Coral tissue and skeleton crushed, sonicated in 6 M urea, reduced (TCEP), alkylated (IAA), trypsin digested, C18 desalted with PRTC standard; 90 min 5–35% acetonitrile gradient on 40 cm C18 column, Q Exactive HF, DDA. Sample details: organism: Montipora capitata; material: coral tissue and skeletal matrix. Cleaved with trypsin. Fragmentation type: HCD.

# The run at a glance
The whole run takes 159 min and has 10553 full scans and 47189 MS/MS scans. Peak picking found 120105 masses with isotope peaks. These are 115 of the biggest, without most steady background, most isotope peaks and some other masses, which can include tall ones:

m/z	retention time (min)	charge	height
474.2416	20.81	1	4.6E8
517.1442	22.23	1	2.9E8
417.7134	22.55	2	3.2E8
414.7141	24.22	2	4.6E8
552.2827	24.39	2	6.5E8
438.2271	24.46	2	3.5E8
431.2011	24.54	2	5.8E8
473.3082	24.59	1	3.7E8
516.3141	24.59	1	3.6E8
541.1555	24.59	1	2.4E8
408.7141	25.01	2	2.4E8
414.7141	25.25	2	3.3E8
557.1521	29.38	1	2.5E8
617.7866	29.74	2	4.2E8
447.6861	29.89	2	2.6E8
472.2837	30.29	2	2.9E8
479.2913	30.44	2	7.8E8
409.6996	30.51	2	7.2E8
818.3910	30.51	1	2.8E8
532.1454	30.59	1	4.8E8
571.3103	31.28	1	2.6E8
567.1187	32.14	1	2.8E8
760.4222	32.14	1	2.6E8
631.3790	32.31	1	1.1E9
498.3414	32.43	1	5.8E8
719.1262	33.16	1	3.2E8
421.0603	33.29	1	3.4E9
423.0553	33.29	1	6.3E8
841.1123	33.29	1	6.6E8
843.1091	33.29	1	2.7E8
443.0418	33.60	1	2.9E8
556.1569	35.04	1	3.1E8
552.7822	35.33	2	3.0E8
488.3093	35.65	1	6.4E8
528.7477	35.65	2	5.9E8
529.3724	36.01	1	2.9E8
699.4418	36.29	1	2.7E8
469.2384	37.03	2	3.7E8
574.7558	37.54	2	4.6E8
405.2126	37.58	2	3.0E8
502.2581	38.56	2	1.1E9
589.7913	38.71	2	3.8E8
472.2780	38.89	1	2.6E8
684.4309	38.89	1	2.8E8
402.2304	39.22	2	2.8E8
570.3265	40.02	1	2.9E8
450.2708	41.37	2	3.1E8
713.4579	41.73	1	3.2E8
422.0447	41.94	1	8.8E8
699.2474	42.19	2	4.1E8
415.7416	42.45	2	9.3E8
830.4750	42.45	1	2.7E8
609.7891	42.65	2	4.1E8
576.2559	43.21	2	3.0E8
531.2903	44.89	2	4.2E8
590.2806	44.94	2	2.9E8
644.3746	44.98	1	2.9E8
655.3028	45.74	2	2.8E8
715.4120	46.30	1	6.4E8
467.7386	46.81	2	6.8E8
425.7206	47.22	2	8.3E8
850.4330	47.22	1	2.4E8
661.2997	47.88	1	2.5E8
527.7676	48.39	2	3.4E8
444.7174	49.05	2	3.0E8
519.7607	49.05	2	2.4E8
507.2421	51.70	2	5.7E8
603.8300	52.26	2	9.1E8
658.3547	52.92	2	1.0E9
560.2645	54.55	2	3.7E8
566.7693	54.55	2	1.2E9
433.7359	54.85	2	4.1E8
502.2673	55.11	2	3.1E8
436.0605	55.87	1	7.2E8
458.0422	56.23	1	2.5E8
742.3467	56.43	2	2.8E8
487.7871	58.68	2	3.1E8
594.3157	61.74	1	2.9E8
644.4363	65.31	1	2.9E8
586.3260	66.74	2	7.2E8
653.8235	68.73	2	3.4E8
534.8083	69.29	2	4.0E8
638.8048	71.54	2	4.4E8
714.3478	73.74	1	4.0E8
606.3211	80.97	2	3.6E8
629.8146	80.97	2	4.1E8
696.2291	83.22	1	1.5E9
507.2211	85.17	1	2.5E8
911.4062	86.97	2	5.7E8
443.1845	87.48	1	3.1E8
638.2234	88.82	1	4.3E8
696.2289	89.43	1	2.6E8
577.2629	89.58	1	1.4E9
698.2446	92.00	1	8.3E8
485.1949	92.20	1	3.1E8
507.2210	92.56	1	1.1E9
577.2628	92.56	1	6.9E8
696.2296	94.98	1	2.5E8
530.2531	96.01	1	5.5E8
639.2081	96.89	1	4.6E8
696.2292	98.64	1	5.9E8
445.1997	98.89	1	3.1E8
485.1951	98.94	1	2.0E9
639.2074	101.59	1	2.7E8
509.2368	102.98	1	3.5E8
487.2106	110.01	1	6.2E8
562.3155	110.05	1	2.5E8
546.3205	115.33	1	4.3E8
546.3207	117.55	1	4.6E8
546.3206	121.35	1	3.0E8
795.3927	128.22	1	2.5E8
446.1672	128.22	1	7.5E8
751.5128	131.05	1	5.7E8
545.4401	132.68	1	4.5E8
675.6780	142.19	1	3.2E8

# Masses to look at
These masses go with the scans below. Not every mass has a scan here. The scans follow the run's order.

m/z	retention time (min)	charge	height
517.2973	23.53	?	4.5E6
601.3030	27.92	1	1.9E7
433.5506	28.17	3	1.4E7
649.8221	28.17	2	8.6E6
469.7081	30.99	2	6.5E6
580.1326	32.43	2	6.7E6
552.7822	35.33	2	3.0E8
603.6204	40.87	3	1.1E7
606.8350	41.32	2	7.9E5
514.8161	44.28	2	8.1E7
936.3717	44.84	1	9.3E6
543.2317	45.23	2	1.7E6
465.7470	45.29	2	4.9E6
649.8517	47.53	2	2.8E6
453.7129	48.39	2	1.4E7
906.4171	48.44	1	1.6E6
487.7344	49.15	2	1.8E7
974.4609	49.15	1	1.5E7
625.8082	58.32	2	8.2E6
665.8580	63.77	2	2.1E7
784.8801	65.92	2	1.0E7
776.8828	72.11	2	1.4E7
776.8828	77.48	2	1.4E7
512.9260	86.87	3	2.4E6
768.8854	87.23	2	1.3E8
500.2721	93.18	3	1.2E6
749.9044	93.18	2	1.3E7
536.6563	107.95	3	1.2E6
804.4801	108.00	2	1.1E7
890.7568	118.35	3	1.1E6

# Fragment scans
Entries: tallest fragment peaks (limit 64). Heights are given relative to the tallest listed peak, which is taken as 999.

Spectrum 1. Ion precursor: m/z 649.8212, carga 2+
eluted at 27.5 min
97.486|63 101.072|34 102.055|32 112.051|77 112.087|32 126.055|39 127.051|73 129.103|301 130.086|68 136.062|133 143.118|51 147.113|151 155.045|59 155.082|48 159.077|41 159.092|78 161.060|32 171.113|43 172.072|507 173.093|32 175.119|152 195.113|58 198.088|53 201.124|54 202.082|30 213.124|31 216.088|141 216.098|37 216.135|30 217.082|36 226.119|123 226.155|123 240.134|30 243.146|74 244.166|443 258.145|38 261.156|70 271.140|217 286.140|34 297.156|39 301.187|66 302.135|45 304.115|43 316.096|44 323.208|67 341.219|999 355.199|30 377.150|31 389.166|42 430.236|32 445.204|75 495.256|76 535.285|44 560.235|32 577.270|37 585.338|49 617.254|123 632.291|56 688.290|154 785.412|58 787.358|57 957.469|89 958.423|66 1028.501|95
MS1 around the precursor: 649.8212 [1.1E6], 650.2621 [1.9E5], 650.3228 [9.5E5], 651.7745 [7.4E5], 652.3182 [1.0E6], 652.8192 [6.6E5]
Annotated peaks: 129.103 is y1-H2O | 130.086 is y1-NH3 | 143.118 is internal-VA-CO | 147.113 is y1 | 155.045 is b2-NH3 | 171.113 is internal-VA | 172.072 is b2 | 195.113 is internal-PP | 216.135 is internal-SK | 226.155 is y2-H2O | 243.146 is a3 | 244.166 is y2 | 271.140 is b3 | 323.208 is y3-H2O | 341.219 is y3 | 445.204 is internal-DSKN | 785.412 is y7 | 957.469 is y9 | 958.423 is b10 | 1028.501 is y10
Best candidate: GNVAGDSKNDPPK
Confidence in the match: near certain, 99%
Runners-up: none

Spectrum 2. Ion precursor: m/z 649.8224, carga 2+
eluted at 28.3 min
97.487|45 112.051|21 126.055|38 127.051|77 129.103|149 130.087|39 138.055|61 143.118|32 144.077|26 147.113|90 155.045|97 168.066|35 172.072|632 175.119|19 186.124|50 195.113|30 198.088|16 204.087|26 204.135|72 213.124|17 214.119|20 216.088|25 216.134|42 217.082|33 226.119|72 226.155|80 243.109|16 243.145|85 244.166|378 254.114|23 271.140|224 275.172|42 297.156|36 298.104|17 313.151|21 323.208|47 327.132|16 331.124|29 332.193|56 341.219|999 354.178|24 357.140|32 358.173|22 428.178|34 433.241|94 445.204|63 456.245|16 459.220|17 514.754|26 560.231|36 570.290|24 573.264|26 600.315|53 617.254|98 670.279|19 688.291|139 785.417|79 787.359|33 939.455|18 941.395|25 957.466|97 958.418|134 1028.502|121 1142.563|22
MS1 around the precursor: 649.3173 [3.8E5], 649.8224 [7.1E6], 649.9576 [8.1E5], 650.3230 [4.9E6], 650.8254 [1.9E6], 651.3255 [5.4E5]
Same precursor as scan 1. The peaks in common include scan 1's b3, b10, y1, y2, y3, y7, y9 and y10.
Annotated peaks: 129.103 is y1-H2O | 130.087 is y1-NH3 | 144.077 is a2 | 147.113 is y1 | 155.045 is b2-NH3 | 172.072 is b2 | 186.124 is internal-NV-CO | 195.113 is internal-PP | 214.119 is internal-NV | 216.134 is internal-SK | 226.155 is y2-H2O | 243.145 is a3 | 244.166 is y2 | 254.114 is b3-NH3 | 271.140 is b3 | 323.208 is y3-H2O | 327.132 is internal-NDP | 331.124 is internal-AGDS | 341.219 is y3 | 358.173 is internal-KND | 445.204 is internal-DSKN | 456.245 is y4 | 514.754 is y10 2+ | 570.290 is y5 | 785.417 is y7 | 939.455 is y9-H2O | 941.395 is b10-NH3 | 957.466 is y9 | 958.418 is b10 | 1028.502 is y10
Best candidate: GNVAGDSKNDPPK
Confidence in the match: near certain, 99%
Runners-up: none

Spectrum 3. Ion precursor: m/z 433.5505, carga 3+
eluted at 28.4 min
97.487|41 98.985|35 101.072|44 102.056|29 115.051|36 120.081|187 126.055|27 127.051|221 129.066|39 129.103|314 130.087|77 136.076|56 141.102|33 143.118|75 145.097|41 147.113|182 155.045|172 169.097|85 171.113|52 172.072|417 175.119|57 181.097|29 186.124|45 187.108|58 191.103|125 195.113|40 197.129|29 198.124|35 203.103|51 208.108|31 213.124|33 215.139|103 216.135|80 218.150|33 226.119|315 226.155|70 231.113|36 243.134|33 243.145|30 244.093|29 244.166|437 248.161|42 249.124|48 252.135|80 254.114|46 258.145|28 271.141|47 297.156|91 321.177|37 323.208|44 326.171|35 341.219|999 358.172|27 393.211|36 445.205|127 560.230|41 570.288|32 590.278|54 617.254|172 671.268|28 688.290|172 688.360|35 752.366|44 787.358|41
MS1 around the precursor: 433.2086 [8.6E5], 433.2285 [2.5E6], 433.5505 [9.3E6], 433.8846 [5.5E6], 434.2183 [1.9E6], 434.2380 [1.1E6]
Same neutral mass as scan 2, at another charge and at about the same time. The peaks in common include that scan's b2, b3, y1, y2, y3 and y5.
Annotated peaks: 101.072 is internal-AG-CO | 129.066 is internal-AG | 129.103 is y1-H2O | 130.087 is y1-NH3 | 147.113 is y1 | 155.045 is b2-NH3 | 171.113 is y3 2+ | 172.072 is b2 | 195.113 is internal-PP | 198.124 is internal-SK-H2O | 216.135 is internal-SK | 226.155 is y2-H2O | 243.145 is a3 | 244.093 is internal-AGD | 244.166 is y2 | 254.114 is b3-NH3 | 271.141 is b3 | 323.208 is y3-H2O | 341.219 is y3 | 358.172 is internal-KND | 393.211 is y7 2+ | 445.205 is internal-DSKN | 570.288 is y5
Best candidate: GNVAGDSKNDPPK
Confidence in the match: near certain, 99%
Runners-up: none

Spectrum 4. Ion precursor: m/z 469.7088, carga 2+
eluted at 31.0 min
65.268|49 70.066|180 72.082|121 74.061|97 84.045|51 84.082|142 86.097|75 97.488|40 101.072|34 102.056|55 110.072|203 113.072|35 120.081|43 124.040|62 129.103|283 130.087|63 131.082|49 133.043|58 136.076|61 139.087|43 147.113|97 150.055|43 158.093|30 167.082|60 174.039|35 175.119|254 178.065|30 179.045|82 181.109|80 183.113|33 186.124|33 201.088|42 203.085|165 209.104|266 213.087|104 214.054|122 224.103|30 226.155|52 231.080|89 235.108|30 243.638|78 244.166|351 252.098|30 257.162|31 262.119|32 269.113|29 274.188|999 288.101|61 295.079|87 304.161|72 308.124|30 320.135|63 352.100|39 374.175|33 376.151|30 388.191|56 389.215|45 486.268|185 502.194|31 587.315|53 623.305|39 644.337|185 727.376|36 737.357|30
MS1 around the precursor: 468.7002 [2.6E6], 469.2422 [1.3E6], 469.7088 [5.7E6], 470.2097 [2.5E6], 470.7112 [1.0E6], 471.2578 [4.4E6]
Annotated peaks: 70.066 is Imm-P | 72.082 is Imm-V | 74.061 is Imm-T | 158.093 is y1-NH3 | 175.119 is y1 | 231.080 is b2-CH4SO | 243.638 is y4 2+ | 257.162 is y2-NH3 | 274.188 is y2 | 288.101 is b3-CH4SO | 295.079 is b2 | 352.100 is b3 | 389.215 is y3 | 486.268 is y4 | 587.315 is y5 | 644.337 is y6 | 727.376 is y7-CH4SO
Best candidate: M(ox)M(ox)GTPDVR
Confidence in the match: near certain, 99%
Runners-up: none

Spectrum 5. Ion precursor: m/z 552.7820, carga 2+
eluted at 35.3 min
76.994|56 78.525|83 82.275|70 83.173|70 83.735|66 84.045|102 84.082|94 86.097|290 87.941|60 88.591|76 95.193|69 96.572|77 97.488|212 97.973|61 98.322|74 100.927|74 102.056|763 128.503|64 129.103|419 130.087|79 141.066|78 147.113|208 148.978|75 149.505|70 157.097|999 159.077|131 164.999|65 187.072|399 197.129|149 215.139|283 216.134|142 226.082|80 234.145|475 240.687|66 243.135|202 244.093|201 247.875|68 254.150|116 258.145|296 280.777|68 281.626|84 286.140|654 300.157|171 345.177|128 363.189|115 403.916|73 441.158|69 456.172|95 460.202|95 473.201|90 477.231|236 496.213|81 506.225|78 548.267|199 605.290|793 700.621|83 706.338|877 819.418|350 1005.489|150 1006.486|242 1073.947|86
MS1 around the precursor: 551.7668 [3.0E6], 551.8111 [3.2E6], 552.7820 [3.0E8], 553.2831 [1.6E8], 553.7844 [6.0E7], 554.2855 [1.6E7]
Annotated peaks: none made
Best candidate: no confident match

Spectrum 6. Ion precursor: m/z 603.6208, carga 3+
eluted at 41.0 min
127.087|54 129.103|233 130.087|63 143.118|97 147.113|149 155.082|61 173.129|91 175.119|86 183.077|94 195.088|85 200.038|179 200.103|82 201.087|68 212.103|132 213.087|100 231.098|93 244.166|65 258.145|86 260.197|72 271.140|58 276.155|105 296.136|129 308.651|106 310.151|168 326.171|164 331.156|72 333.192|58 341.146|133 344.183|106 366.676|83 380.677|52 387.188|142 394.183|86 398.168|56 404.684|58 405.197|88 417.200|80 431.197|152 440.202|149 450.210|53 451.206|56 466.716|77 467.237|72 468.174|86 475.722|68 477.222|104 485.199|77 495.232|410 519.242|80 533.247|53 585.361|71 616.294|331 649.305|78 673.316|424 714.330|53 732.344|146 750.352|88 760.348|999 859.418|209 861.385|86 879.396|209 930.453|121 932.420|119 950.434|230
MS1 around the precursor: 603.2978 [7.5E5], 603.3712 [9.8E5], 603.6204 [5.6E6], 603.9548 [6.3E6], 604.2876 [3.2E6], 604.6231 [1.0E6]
Annotated peaks: none made
Best candidate: no confident match

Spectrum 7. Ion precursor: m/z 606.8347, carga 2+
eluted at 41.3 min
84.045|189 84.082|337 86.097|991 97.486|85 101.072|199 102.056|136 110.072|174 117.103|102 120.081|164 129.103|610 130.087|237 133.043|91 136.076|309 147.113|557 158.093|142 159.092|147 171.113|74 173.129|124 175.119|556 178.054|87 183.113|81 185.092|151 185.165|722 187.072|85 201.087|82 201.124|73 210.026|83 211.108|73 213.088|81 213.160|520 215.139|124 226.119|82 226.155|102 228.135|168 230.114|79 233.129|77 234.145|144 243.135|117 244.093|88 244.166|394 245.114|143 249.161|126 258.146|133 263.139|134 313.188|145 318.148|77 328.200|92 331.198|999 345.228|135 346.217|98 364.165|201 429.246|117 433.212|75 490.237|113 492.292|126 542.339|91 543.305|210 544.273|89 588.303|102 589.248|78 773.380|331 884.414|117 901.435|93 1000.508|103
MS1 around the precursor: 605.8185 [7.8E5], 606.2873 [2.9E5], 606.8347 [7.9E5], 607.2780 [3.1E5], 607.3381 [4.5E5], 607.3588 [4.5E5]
Annotated peaks: 84.045 is Imm-Q-NH3 | 84.082 is Imm-K-NH3 | 86.097 is Imm-L/I | 101.072 is Imm-Q | 129.103 is y1-H2O | 130.087 is y1-NH3 | 147.113 is y1 | 185.165 is a2 | 213.160 is b2 | 226.155 is y2-H2O | 244.166 is y2 | 429.246 is y4 | 544.273 is y5 | 773.380 is y7 | 884.414 is y8-NH3 | 901.435 is y8 | 1000.508 is y9
Best candidate: LVVQTQDANPK
Confidence in the match: near certain, 99%
Runners-up: none

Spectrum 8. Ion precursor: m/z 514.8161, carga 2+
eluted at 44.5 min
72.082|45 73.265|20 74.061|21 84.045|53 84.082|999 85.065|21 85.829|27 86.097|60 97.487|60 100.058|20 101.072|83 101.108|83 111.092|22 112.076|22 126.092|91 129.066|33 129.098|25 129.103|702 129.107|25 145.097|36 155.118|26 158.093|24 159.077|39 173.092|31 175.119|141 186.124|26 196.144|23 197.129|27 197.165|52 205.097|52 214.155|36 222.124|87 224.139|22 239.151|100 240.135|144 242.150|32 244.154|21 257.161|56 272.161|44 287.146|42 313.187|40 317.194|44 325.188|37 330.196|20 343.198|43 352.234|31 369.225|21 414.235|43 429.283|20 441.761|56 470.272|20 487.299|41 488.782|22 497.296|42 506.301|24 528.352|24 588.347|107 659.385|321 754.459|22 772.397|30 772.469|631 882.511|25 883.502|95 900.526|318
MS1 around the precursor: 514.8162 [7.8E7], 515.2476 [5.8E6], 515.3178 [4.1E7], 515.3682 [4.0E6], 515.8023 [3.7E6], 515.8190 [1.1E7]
Annotated peaks: none made
Best candidate: unknown

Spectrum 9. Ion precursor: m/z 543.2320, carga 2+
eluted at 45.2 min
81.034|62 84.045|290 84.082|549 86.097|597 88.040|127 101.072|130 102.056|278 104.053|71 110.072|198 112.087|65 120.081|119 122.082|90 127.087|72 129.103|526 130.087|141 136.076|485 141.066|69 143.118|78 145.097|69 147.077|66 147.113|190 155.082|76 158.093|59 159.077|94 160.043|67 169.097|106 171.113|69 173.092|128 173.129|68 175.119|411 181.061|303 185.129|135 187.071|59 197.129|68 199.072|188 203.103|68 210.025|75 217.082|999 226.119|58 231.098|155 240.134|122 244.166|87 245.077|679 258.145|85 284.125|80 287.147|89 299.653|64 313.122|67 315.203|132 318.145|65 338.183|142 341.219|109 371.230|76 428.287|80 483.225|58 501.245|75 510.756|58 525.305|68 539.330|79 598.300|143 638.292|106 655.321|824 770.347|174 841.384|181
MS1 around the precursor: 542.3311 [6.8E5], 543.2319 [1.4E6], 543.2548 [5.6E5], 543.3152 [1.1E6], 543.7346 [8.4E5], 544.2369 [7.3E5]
Annotated peaks: 84.045 is Imm-E-H2O | 88.040 is a1 | 102.056 is Imm-E | 112.087 is Imm-R-NH3 | 127.087 is internal-GP-CO | 136.076 is Imm-Y | 155.082 is internal-GP | 158.093 is y1-NH3 | 159.077 is internal-AD-CO | 175.119 is y1 | 187.071 is internal-AD | 217.082 is a2 | 245.077 is b2 | 299.653 is y4 2+ | 318.145 is internal-GPY | 338.183 is y2 | 501.245 is y3 | 598.300 is y4 | 638.292 is y5-NH3 | 655.321 is y5 | 770.347 is y6 | 841.384 is y7
Best candidate: DEADGPYYR
Confidence in the match: near certain, 99%
Runners-up: none

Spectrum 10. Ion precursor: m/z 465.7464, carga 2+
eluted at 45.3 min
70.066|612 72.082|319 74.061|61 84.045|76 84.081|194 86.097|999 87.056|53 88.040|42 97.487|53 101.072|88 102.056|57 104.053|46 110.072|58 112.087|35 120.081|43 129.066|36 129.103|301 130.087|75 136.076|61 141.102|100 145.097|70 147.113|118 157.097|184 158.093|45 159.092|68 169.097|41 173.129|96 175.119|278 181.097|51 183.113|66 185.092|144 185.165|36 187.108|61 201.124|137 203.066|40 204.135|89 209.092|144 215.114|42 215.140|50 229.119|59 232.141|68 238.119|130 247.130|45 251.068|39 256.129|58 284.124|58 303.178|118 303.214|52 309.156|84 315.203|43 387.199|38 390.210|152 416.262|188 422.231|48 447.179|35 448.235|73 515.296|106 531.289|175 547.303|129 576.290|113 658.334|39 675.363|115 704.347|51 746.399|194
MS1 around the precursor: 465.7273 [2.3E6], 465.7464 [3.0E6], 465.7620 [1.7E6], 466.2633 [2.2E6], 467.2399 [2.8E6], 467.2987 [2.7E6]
Annotated peaks: 70.066 is Imm-P | 72.082 is Imm-V | 84.045 is Imm-Q-NH3 | 86.097 is Imm-L/I | 101.072 is Imm-Q | 112.087 is Imm-R-NH3 | 141.102 is internal-PA-CO | 157.097 is a2 | 158.093 is y1-NH3 | 169.097 is internal-PA | 175.119 is y1 | 185.092 is b2 | 238.119 is b3-H2O | 256.129 is b3 | 422.231 is y7 2+ | 448.235 is y3 | 547.303 is y4 | 658.334 is y5-NH3 | 675.363 is y5 | 746.399 is y6
Best candidate: SPAQVC(cam)LR
Confidence in the match: near certain, 99%
Runners-up: none

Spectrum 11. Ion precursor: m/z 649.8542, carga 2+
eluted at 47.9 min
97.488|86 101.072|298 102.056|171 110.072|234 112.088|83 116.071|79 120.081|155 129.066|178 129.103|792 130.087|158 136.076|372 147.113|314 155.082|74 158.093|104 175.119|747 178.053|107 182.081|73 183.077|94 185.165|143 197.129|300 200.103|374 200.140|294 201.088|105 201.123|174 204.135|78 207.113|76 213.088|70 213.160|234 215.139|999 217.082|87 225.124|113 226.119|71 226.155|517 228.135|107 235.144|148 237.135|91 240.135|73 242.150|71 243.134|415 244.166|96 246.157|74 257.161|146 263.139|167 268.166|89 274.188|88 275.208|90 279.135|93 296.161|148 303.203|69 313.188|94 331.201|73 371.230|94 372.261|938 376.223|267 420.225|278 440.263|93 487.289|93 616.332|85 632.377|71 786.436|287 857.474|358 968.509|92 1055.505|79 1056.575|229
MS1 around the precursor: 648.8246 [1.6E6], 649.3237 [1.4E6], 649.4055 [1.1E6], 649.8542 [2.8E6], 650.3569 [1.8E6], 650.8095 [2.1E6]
Annotated peaks: none made
Best candidate: unidentified

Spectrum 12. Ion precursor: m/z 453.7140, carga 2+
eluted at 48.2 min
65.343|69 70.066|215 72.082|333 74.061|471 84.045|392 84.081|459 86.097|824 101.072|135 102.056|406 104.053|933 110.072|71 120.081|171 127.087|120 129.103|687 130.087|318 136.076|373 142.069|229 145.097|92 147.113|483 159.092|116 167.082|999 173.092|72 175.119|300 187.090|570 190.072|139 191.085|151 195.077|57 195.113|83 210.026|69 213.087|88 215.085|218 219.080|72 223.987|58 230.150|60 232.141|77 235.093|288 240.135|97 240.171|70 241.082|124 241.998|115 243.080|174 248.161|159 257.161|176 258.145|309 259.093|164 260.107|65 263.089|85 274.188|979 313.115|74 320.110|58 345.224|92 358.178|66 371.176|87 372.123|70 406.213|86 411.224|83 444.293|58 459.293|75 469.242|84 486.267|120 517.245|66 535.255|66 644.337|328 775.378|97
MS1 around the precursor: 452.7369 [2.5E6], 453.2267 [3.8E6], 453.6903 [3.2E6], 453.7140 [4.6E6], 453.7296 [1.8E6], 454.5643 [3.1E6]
Against scan 4, the neutral mass is about 31.99 Da lighter. The peaks in common include that scan's y1, y2, y4 and y6. Moved by the same mass: that scan's b2 to 263.089, b3 to 320.110.
Annotated peaks: 70.066 is Imm-P | 72.082 is Imm-V | 74.061 is Imm-T | 104.053 is Imm-M | 175.119 is y1 | 235.093 is a2 | 257.161 is y2-NH3 | 263.089 is b2 | 274.188 is y2 | 320.110 is b3 | 469.242 is y4-NH3 | 486.267 is y4 | 644.337 is y6 | 775.378 is y7
Best candidate: MMGTPDVR
Confidence in the match: near certain, 98%
Runners-up: none

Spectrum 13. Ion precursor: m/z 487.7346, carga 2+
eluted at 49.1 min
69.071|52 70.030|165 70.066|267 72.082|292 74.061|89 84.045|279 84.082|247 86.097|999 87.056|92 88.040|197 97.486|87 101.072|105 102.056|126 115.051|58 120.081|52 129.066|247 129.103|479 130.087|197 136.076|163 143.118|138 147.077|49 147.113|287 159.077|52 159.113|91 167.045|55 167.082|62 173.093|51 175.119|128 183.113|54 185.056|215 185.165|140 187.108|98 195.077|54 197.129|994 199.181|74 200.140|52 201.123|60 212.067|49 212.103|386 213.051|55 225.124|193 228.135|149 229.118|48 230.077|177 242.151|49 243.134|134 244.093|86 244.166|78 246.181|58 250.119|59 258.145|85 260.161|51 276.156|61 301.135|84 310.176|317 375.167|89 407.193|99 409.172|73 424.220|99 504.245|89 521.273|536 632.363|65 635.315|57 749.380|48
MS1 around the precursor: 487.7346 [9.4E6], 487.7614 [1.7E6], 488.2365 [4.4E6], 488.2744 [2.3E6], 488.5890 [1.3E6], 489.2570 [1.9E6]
Annotated peaks: 70.066 is Imm-P | 84.045 is a1 | 84.082 is Imm-K-NH3 | 86.097 is Imm-L/I | 87.056 is Imm-N | 88.040 is Imm-D | 101.072 is Imm-Q | 129.103 is y1-H2O | 130.087 is y1-NH3 | 136.076 is Imm-Y | 147.113 is y1 | 197.129 is a2 | 201.123 is internal-ID-CO | 212.103 is internal-NP | 225.124 is b2 | 229.118 is internal-ID | 230.077 is internal-DN | 310.176 is y2 | 375.167 is internal-PNY | 407.193 is y3-NH3 | 424.220 is y3 | 504.245 is y4-NH3 | 521.273 is y4 | 635.315 is y5
Best candidate: (pyro)-QIDNPNYK
Confidence in the match: near certain, 99%
Runners-up: none

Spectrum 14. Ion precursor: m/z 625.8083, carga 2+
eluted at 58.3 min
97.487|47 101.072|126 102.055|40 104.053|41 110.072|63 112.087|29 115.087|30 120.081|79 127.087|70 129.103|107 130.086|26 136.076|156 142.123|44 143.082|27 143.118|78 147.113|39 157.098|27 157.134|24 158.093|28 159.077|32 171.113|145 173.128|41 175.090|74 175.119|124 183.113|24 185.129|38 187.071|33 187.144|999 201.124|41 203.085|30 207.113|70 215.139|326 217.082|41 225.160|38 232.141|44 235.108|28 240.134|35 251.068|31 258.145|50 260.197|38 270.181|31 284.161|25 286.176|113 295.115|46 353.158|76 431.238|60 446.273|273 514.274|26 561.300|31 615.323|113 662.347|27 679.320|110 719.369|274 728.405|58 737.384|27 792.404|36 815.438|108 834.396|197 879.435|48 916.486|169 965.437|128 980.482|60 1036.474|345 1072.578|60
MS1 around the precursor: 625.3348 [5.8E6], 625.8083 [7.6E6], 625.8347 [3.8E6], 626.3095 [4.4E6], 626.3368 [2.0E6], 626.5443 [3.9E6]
Annotated peaks: 104.053 is Imm-M | 112.087 is Imm-R-NH3 | 143.118 is internal-GL-CO | 157.134 is internal-IA-CO | 158.093 is y1-NH3 | 159.077 is internal-GT | 171.113 is internal-GL | 175.090 is internal-AM-CO | 175.119 is y1 | 185.129 is internal-IA | 187.144 is a2 | 203.085 is internal-AM | 215.139 is b2 | 217.082 is internal-TD | 286.176 is b3 | 446.273 is y4 | 561.300 is y5 | 662.347 is y6 | 719.369 is y7 | 834.396 is y8 | 965.437 is y9 | 1036.474 is y10
Best candidate: TIAMDGTDGLTR
Confidence in the match: near certain, 99%
Runners-up: none

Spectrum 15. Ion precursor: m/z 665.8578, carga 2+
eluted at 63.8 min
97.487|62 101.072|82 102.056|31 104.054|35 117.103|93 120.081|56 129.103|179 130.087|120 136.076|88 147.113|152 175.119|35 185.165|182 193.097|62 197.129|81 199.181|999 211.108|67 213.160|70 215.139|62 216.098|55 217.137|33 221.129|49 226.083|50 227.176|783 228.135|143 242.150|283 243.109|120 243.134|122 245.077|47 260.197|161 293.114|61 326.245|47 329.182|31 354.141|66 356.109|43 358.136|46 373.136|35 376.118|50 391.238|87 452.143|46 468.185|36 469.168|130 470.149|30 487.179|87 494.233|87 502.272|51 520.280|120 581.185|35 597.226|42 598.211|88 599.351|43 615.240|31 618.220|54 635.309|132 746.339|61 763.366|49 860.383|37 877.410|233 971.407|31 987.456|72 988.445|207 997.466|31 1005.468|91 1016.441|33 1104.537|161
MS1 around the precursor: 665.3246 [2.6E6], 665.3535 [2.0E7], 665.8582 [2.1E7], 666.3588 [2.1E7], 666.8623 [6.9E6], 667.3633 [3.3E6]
Annotated peaks: 101.072 is Imm-Q | 102.056 is Imm-E | 104.054 is Imm-M | 129.103 is y1-H2O | 130.087 is y1-NH3 | 147.113 is y1 | 185.165 is internal-LV-CO | 199.181 is a2 | 213.160 is internal-LV | 227.176 is b2 | 228.135 is internal-VQ | 243.109 is internal-QN | 245.077 is internal-DE | 260.197 is y2 | 326.245 is b3 | 358.136 is internal-NQD | 373.136 is internal-QDE | 376.118 is internal-DEM | 391.238 is y3 | 487.179 is internal-NQDE | 494.233 is y8-H2O 2+ | 502.272 is y4-H2O | 520.280 is y4 | 635.309 is y5 | 746.339 is y6-NH3 | 763.366 is y6 | 860.383 is y7-NH3 | 877.410 is y7 | 987.456 is y8-H2O | 988.445 is y8-NH3 | 1005.468 is y8 | 1104.537 is y9
Best candidate: LLVQNQDEMIK
Confidence in the match: toss-up, 50%
Runners-up: LLVQNQDEMLK, toss-up, 50%
Leucine and isoleucine cannot be told apart here.

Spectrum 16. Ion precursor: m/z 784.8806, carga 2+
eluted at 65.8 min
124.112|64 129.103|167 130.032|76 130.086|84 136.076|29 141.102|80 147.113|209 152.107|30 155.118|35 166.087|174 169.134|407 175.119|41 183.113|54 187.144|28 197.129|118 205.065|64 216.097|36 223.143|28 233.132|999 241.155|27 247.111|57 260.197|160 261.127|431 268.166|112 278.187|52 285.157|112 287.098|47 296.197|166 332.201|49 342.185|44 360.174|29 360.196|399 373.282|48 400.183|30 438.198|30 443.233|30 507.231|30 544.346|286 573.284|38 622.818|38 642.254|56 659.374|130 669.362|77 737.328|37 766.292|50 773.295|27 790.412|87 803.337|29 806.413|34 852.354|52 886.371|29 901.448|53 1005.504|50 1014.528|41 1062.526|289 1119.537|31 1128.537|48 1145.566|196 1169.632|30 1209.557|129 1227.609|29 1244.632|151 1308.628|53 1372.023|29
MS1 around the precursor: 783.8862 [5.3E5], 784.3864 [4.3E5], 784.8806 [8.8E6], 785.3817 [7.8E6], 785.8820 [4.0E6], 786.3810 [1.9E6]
Annotated peaks: 129.103 is y1-H2O | 130.086 is y1-NH3 | 147.113 is y1 | 197.129 is b2-CH4SO | 205.065 is internal-M(ox)G | 216.097 is internal-SQ | 233.132 is a2 | 247.111 is internal-VM(ox) | 260.197 is y2 | 261.127 is b2 | 285.157 is internal-GNL | 287.098 is internal-DGN | 296.197 is b3-CH4SO | 332.201 is a3 | 342.185 is b3-H2O | 360.196 is b3 | 373.282 is y3 | 400.183 is internal-DGNL | 443.233 is b4-CH4SO | 507.231 is b4 | 544.346 is y5 | 659.374 is y6 | 790.412 is y7 | 901.448 is y8-NH3 | 1005.504 is y9 | 1062.526 is y10 | 1145.566 is y11-CH4SO | 1209.557 is y11 | 1244.632 is y12-CH4SO | 1308.628 is y12
Best candidate: M(ox)IVM(ox)GSQMDGNLLK
Confidence in the match: near certain, 99%
Runners-up: none

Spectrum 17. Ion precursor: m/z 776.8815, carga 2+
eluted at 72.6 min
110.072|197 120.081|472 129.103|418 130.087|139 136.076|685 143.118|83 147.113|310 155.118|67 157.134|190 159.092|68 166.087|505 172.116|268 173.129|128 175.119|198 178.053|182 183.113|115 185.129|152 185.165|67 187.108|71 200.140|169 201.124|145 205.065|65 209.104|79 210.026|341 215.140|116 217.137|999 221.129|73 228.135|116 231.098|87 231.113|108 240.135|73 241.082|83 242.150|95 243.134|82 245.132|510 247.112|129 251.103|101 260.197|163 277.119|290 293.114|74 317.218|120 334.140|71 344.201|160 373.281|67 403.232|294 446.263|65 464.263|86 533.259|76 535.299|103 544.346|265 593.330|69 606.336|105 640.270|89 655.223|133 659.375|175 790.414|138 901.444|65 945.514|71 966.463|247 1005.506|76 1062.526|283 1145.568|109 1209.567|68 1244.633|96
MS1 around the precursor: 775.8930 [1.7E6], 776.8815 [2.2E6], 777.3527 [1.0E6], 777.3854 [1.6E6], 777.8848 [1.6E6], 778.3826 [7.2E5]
Relative to scan 16, the neutral mass is about 16.00 Da lighter. The peaks in common include that scan's y2, y3, y5, y6, y7, y9, y10 and y11. Moved by the same mass: that scan's b2 to 245.132, b3 to 344.201.
Annotated peaks: 129.103 is y1-H2O | 130.087 is y1-NH3 | 147.113 is y1 | 217.137 is a2 | 245.132 is b2 | 260.197 is y2 | 344.201 is b3 | 373.281 is y3 | 544.346 is y5 | 659.375 is y6 | 790.414 is y7 | 901.444 is y8-NH3 | 1005.506 is y9 | 1062.526 is y10 | 1145.568 is y11-CH4SO | 1209.567 is y11 | 1244.633 is y12-CH4SO
Best candidate: MIVM(ox)GSQMDGNLLK
Confidence in the match: near certain, 99%
Runners-up: none

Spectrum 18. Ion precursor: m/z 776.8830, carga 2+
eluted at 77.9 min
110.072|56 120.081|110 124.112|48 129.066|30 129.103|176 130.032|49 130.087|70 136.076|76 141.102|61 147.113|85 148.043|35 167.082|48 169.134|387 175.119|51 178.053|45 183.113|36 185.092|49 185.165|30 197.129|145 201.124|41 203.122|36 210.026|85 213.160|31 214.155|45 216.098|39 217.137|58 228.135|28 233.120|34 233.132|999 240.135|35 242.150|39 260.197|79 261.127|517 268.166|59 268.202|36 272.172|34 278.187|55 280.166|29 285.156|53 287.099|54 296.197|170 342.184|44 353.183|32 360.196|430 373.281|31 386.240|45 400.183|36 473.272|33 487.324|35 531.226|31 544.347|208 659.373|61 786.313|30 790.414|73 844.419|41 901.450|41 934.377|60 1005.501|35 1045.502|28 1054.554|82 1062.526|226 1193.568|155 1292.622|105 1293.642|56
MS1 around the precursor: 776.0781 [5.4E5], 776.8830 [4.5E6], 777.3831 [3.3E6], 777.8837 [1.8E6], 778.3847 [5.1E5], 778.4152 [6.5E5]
The same precursor as scan 17, but 5 min later. A modification may sit on another residue here, which would move the fragments between the two sites. The peaks in common include scan 17's y1, y2, y3, y5, y6, y7, y9 and y10.
Annotated peaks: 129.103 is y1-H2O | 130.087 is y1-NH3 | 147.113 is y1 | 185.165 is internal-IV-CO | 197.129 is b2-CH4SO | 213.160 is internal-IV | 216.098 is internal-SQ | 228.135 is internal-NL | 233.132 is a2 | 260.197 is y2 | 261.127 is b2 | 285.156 is internal-GNL | 287.099 is internal-DGN | 296.197 is b3-CH4SO | 342.184 is b3-H2O | 360.196 is b3 | 373.281 is y3 | 400.183 is internal-DGNL | 487.324 is y4 | 544.347 is y5 | 659.373 is y6 | 790.414 is y7 | 901.450 is y8-NH3 | 1005.501 is y9 | 1045.502 is y10-NH3 | 1062.526 is y10 | 1193.568 is y11
Best candidate: M(ox)IVMGSQMDGNLLK
Confidence in the match: near certain, 99%
Runners-up: none

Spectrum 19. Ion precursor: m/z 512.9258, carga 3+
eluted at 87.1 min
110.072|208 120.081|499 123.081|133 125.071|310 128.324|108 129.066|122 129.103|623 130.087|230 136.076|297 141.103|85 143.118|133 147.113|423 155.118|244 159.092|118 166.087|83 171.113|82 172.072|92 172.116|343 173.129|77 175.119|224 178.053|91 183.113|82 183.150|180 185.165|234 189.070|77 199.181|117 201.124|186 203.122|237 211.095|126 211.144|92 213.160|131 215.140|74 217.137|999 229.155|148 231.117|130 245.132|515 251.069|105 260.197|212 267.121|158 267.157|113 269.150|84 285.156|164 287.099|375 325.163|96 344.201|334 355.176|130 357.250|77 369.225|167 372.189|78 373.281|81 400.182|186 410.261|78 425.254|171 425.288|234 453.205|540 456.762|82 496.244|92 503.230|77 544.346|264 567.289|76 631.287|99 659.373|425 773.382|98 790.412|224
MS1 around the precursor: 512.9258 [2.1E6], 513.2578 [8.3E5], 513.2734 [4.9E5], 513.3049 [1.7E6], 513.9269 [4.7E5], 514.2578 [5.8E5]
Annotated peaks: 129.103 is y1-H2O | 130.087 is y1-NH3 | 147.113 is y1 | 217.137 is a2 | 245.132 is b2 | 260.197 is y2 | 285.156 is internal-GNL | 287.099 is internal-DGN | 373.281 is y3 | 400.182 is internal-DGNL | 544.346 is y5 | 659.373 is y6 | 773.382 is y7-NH3 | 790.412 is y7
Best candidate: MIDMGAKMDGNLLK
Confidence in the match: very likely, 90%
Runners-up: none

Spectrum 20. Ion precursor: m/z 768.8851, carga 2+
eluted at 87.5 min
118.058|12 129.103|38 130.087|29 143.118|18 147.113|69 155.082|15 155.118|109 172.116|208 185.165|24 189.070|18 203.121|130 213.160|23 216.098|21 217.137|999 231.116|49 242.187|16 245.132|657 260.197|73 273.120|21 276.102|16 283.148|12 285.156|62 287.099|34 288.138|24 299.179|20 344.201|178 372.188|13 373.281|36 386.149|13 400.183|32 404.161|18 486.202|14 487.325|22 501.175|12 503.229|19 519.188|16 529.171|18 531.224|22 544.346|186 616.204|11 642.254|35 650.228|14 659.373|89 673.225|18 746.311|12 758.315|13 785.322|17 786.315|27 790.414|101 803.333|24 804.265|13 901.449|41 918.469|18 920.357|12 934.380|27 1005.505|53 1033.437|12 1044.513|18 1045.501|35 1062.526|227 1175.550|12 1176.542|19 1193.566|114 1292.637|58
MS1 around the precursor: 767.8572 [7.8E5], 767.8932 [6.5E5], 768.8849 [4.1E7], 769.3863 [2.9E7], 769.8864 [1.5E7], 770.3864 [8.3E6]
Relative to scan 17, the neutral mass is about 15.99 Da lighter. The peaks in common include that scan's y1, y2, y3, y5, y6, y7, y9 and y10. Shifted by that mass: that scan's y11 to 1193.566.
Annotated peaks: 129.103 is y1-H2O | 130.087 is y1-NH3 | 147.113 is y1 | 185.165 is internal-IV-CO | 189.070 is internal-MG | 203.121 is internal-VM-CO | 213.160 is internal-IV | 216.098 is internal-SQ | 217.137 is a2 | 231.116 is internal-VM | 242.187 is y2-H2O | 245.132 is b2 | 260.197 is y2 | 273.120 is internal-GSQ | 276.102 is internal-MGS | 285.156 is internal-GNL | 287.099 is internal-DGN | 288.138 is internal-VMG | 344.201 is b3 | 373.281 is y3 | 400.183 is internal-DGNL | 404.161 is internal-MGSQ | 487.325 is y4 | 544.346 is y5 | 659.373 is y6 | 790.414 is y7 | 901.449 is y8-NH3 | 918.469 is y8 | 1005.505 is y9 | 1044.513 is y10-H2O | 1045.501 is y10-NH3 | 1062.526 is y10 | 1175.550 is y11-H2O | 1176.542 is y11-NH3 | 1193.566 is y11 | 1292.637 is y12
Best candidate: MIVMGSQMDGNLLK
Confidence in the match: near certain, 99%
Runners-up: none

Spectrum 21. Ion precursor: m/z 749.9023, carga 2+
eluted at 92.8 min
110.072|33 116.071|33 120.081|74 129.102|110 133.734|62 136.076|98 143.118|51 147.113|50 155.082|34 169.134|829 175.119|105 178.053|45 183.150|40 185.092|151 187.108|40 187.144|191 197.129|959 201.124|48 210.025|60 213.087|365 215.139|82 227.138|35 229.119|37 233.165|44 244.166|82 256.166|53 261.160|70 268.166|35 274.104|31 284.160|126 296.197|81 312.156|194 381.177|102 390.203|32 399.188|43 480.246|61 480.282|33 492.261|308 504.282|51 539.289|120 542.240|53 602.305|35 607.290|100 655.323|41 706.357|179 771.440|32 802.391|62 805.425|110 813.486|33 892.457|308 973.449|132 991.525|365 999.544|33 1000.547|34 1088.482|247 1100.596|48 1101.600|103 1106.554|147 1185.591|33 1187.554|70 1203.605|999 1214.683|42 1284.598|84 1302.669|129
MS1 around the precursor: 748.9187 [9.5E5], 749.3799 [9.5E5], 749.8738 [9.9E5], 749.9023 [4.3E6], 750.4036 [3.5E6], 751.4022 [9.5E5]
Annotated peaks: 169.134 is a2 | 175.119 is y1 | 185.092 is internal-PD-CO | 187.108 is internal-VS | 187.144 is internal-LT-CO | 197.129 is b2 | 201.124 is internal-DL-CO | 213.087 is internal-PD | 215.139 is internal-LT | 229.119 is internal-DL | 296.197 is b3 | 312.156 is internal-VPD | 399.188 is internal-PDVS | 492.261 is y4 | 602.305 is y11 2+ | 607.290 is y5 | 706.357 is y6 | 805.425 is y7 | 892.457 is y8 | 991.525 is y9 | 1106.554 is y10 | 1185.591 is y11-H2O | 1203.605 is y11 | 1302.669 is y12
Best candidate: VPVPDVSVVDLTCR
Confidence in the match: near certain, 99%
Runners-up: none

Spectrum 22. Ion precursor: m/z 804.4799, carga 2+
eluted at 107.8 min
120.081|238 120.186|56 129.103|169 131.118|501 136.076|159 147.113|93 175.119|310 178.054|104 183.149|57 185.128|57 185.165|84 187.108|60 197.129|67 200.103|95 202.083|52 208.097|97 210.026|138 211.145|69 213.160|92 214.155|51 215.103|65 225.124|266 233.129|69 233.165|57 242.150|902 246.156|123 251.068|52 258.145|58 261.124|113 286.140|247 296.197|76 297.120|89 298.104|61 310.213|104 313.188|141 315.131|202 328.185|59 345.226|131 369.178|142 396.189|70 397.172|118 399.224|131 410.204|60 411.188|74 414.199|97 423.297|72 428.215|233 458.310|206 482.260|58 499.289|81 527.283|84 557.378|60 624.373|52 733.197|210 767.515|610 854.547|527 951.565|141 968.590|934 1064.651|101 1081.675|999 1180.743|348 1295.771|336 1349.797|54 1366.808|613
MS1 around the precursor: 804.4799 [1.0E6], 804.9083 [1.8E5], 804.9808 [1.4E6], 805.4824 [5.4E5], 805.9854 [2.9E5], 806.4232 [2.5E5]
Annotated peaks: 175.119 is y1 | 183.149 is internal-PL-CO | 185.165 is internal-VL-CO | 187.108 is internal-DV-CO | 200.103 is internal-QA | 202.083 is internal-NS | 211.145 is internal-PL | 213.160 is internal-VL | 214.155 is a2 | 215.103 is internal-DV | 225.124 is b2-NH3 | 242.150 is b2 | 246.156 is y2 | 286.140 is internal-ADV | 310.213 is internal-PLV | 313.188 is b3 | 315.131 is internal-QAD | 328.185 is internal-DVL | 345.226 is y3 | 399.224 is internal-ADVL | 410.204 is b4-H2O | 411.188 is b4-NH3 | 414.199 is internal-QADV | 423.297 is internal-PLVI | 428.215 is b4 | 458.310 is y4 | 499.289 is a5 | 527.283 is b5 | 557.378 is y5 | 767.515 is y7 | 854.547 is y8 | 951.565 is y9-NH3 | 968.590 is y9 | 1064.651 is y10-NH3 | 1081.675 is y10 | 1180.743 is y11 | 1295.771 is y12 | 1366.808 is y13
Best candidate: LQADVLNSPLVIVAR
Confidence in the match: near certain, 99%
Runners-up: none

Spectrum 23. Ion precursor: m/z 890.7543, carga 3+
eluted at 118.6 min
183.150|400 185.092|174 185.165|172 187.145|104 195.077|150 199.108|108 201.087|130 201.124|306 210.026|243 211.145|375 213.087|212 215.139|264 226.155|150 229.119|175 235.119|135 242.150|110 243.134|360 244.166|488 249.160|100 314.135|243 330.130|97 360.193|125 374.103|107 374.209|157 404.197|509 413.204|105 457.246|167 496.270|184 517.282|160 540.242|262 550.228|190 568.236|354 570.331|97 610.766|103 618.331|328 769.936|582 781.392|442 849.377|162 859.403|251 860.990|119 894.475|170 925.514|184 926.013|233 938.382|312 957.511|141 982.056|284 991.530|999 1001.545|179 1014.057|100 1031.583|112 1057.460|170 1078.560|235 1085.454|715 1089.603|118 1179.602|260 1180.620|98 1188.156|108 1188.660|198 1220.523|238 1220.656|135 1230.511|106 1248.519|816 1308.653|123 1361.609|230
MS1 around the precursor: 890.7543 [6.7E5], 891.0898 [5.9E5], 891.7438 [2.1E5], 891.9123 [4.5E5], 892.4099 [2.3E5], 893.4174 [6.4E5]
Annotated peaks: none made
Best candidate: no peptide assigned

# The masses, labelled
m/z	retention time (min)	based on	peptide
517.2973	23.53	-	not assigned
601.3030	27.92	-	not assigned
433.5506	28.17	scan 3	GNVAGDSKNDPPK
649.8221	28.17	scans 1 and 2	GNVAGDSKNDPPK
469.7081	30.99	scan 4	M(ox)M(ox)GTPDVR
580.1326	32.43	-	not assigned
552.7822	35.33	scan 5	not assigned
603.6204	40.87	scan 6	not assigned
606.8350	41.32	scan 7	LVVQTQDANPK
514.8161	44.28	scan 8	not assigned
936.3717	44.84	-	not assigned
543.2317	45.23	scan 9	DEADGPYYR
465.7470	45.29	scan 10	SPAQVC(cam)LR
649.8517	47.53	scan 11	not assigned
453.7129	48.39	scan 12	MMGTPDVR
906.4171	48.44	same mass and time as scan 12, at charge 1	MMGTPDVR
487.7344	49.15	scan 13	(pyro)-QIDNPNYK
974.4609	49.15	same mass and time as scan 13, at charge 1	(pyro)-QIDNPNYK
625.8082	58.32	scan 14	TIAMDGTDGLTR
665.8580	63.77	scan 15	LLVQNQDEMIK (I or L uncertain)
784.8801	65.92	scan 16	M(ox)IVM(ox)GSQMDGNLLK
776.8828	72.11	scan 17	MIVM(ox)GSQMDGNLLK
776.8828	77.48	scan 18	M(ox)IVMGSQMDGNLLK
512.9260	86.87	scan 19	MIDMGAKMDGNLLK
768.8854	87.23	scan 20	MIVMGSQMDGNLLK
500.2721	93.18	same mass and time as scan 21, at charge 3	VPVPDVSVVDLTCR
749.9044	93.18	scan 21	VPVPDVSVVDLTCR
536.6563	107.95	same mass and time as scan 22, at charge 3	LQADVLNSPLVIVAR
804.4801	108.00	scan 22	LQADVLNSPLVIVAR
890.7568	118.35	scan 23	not assigned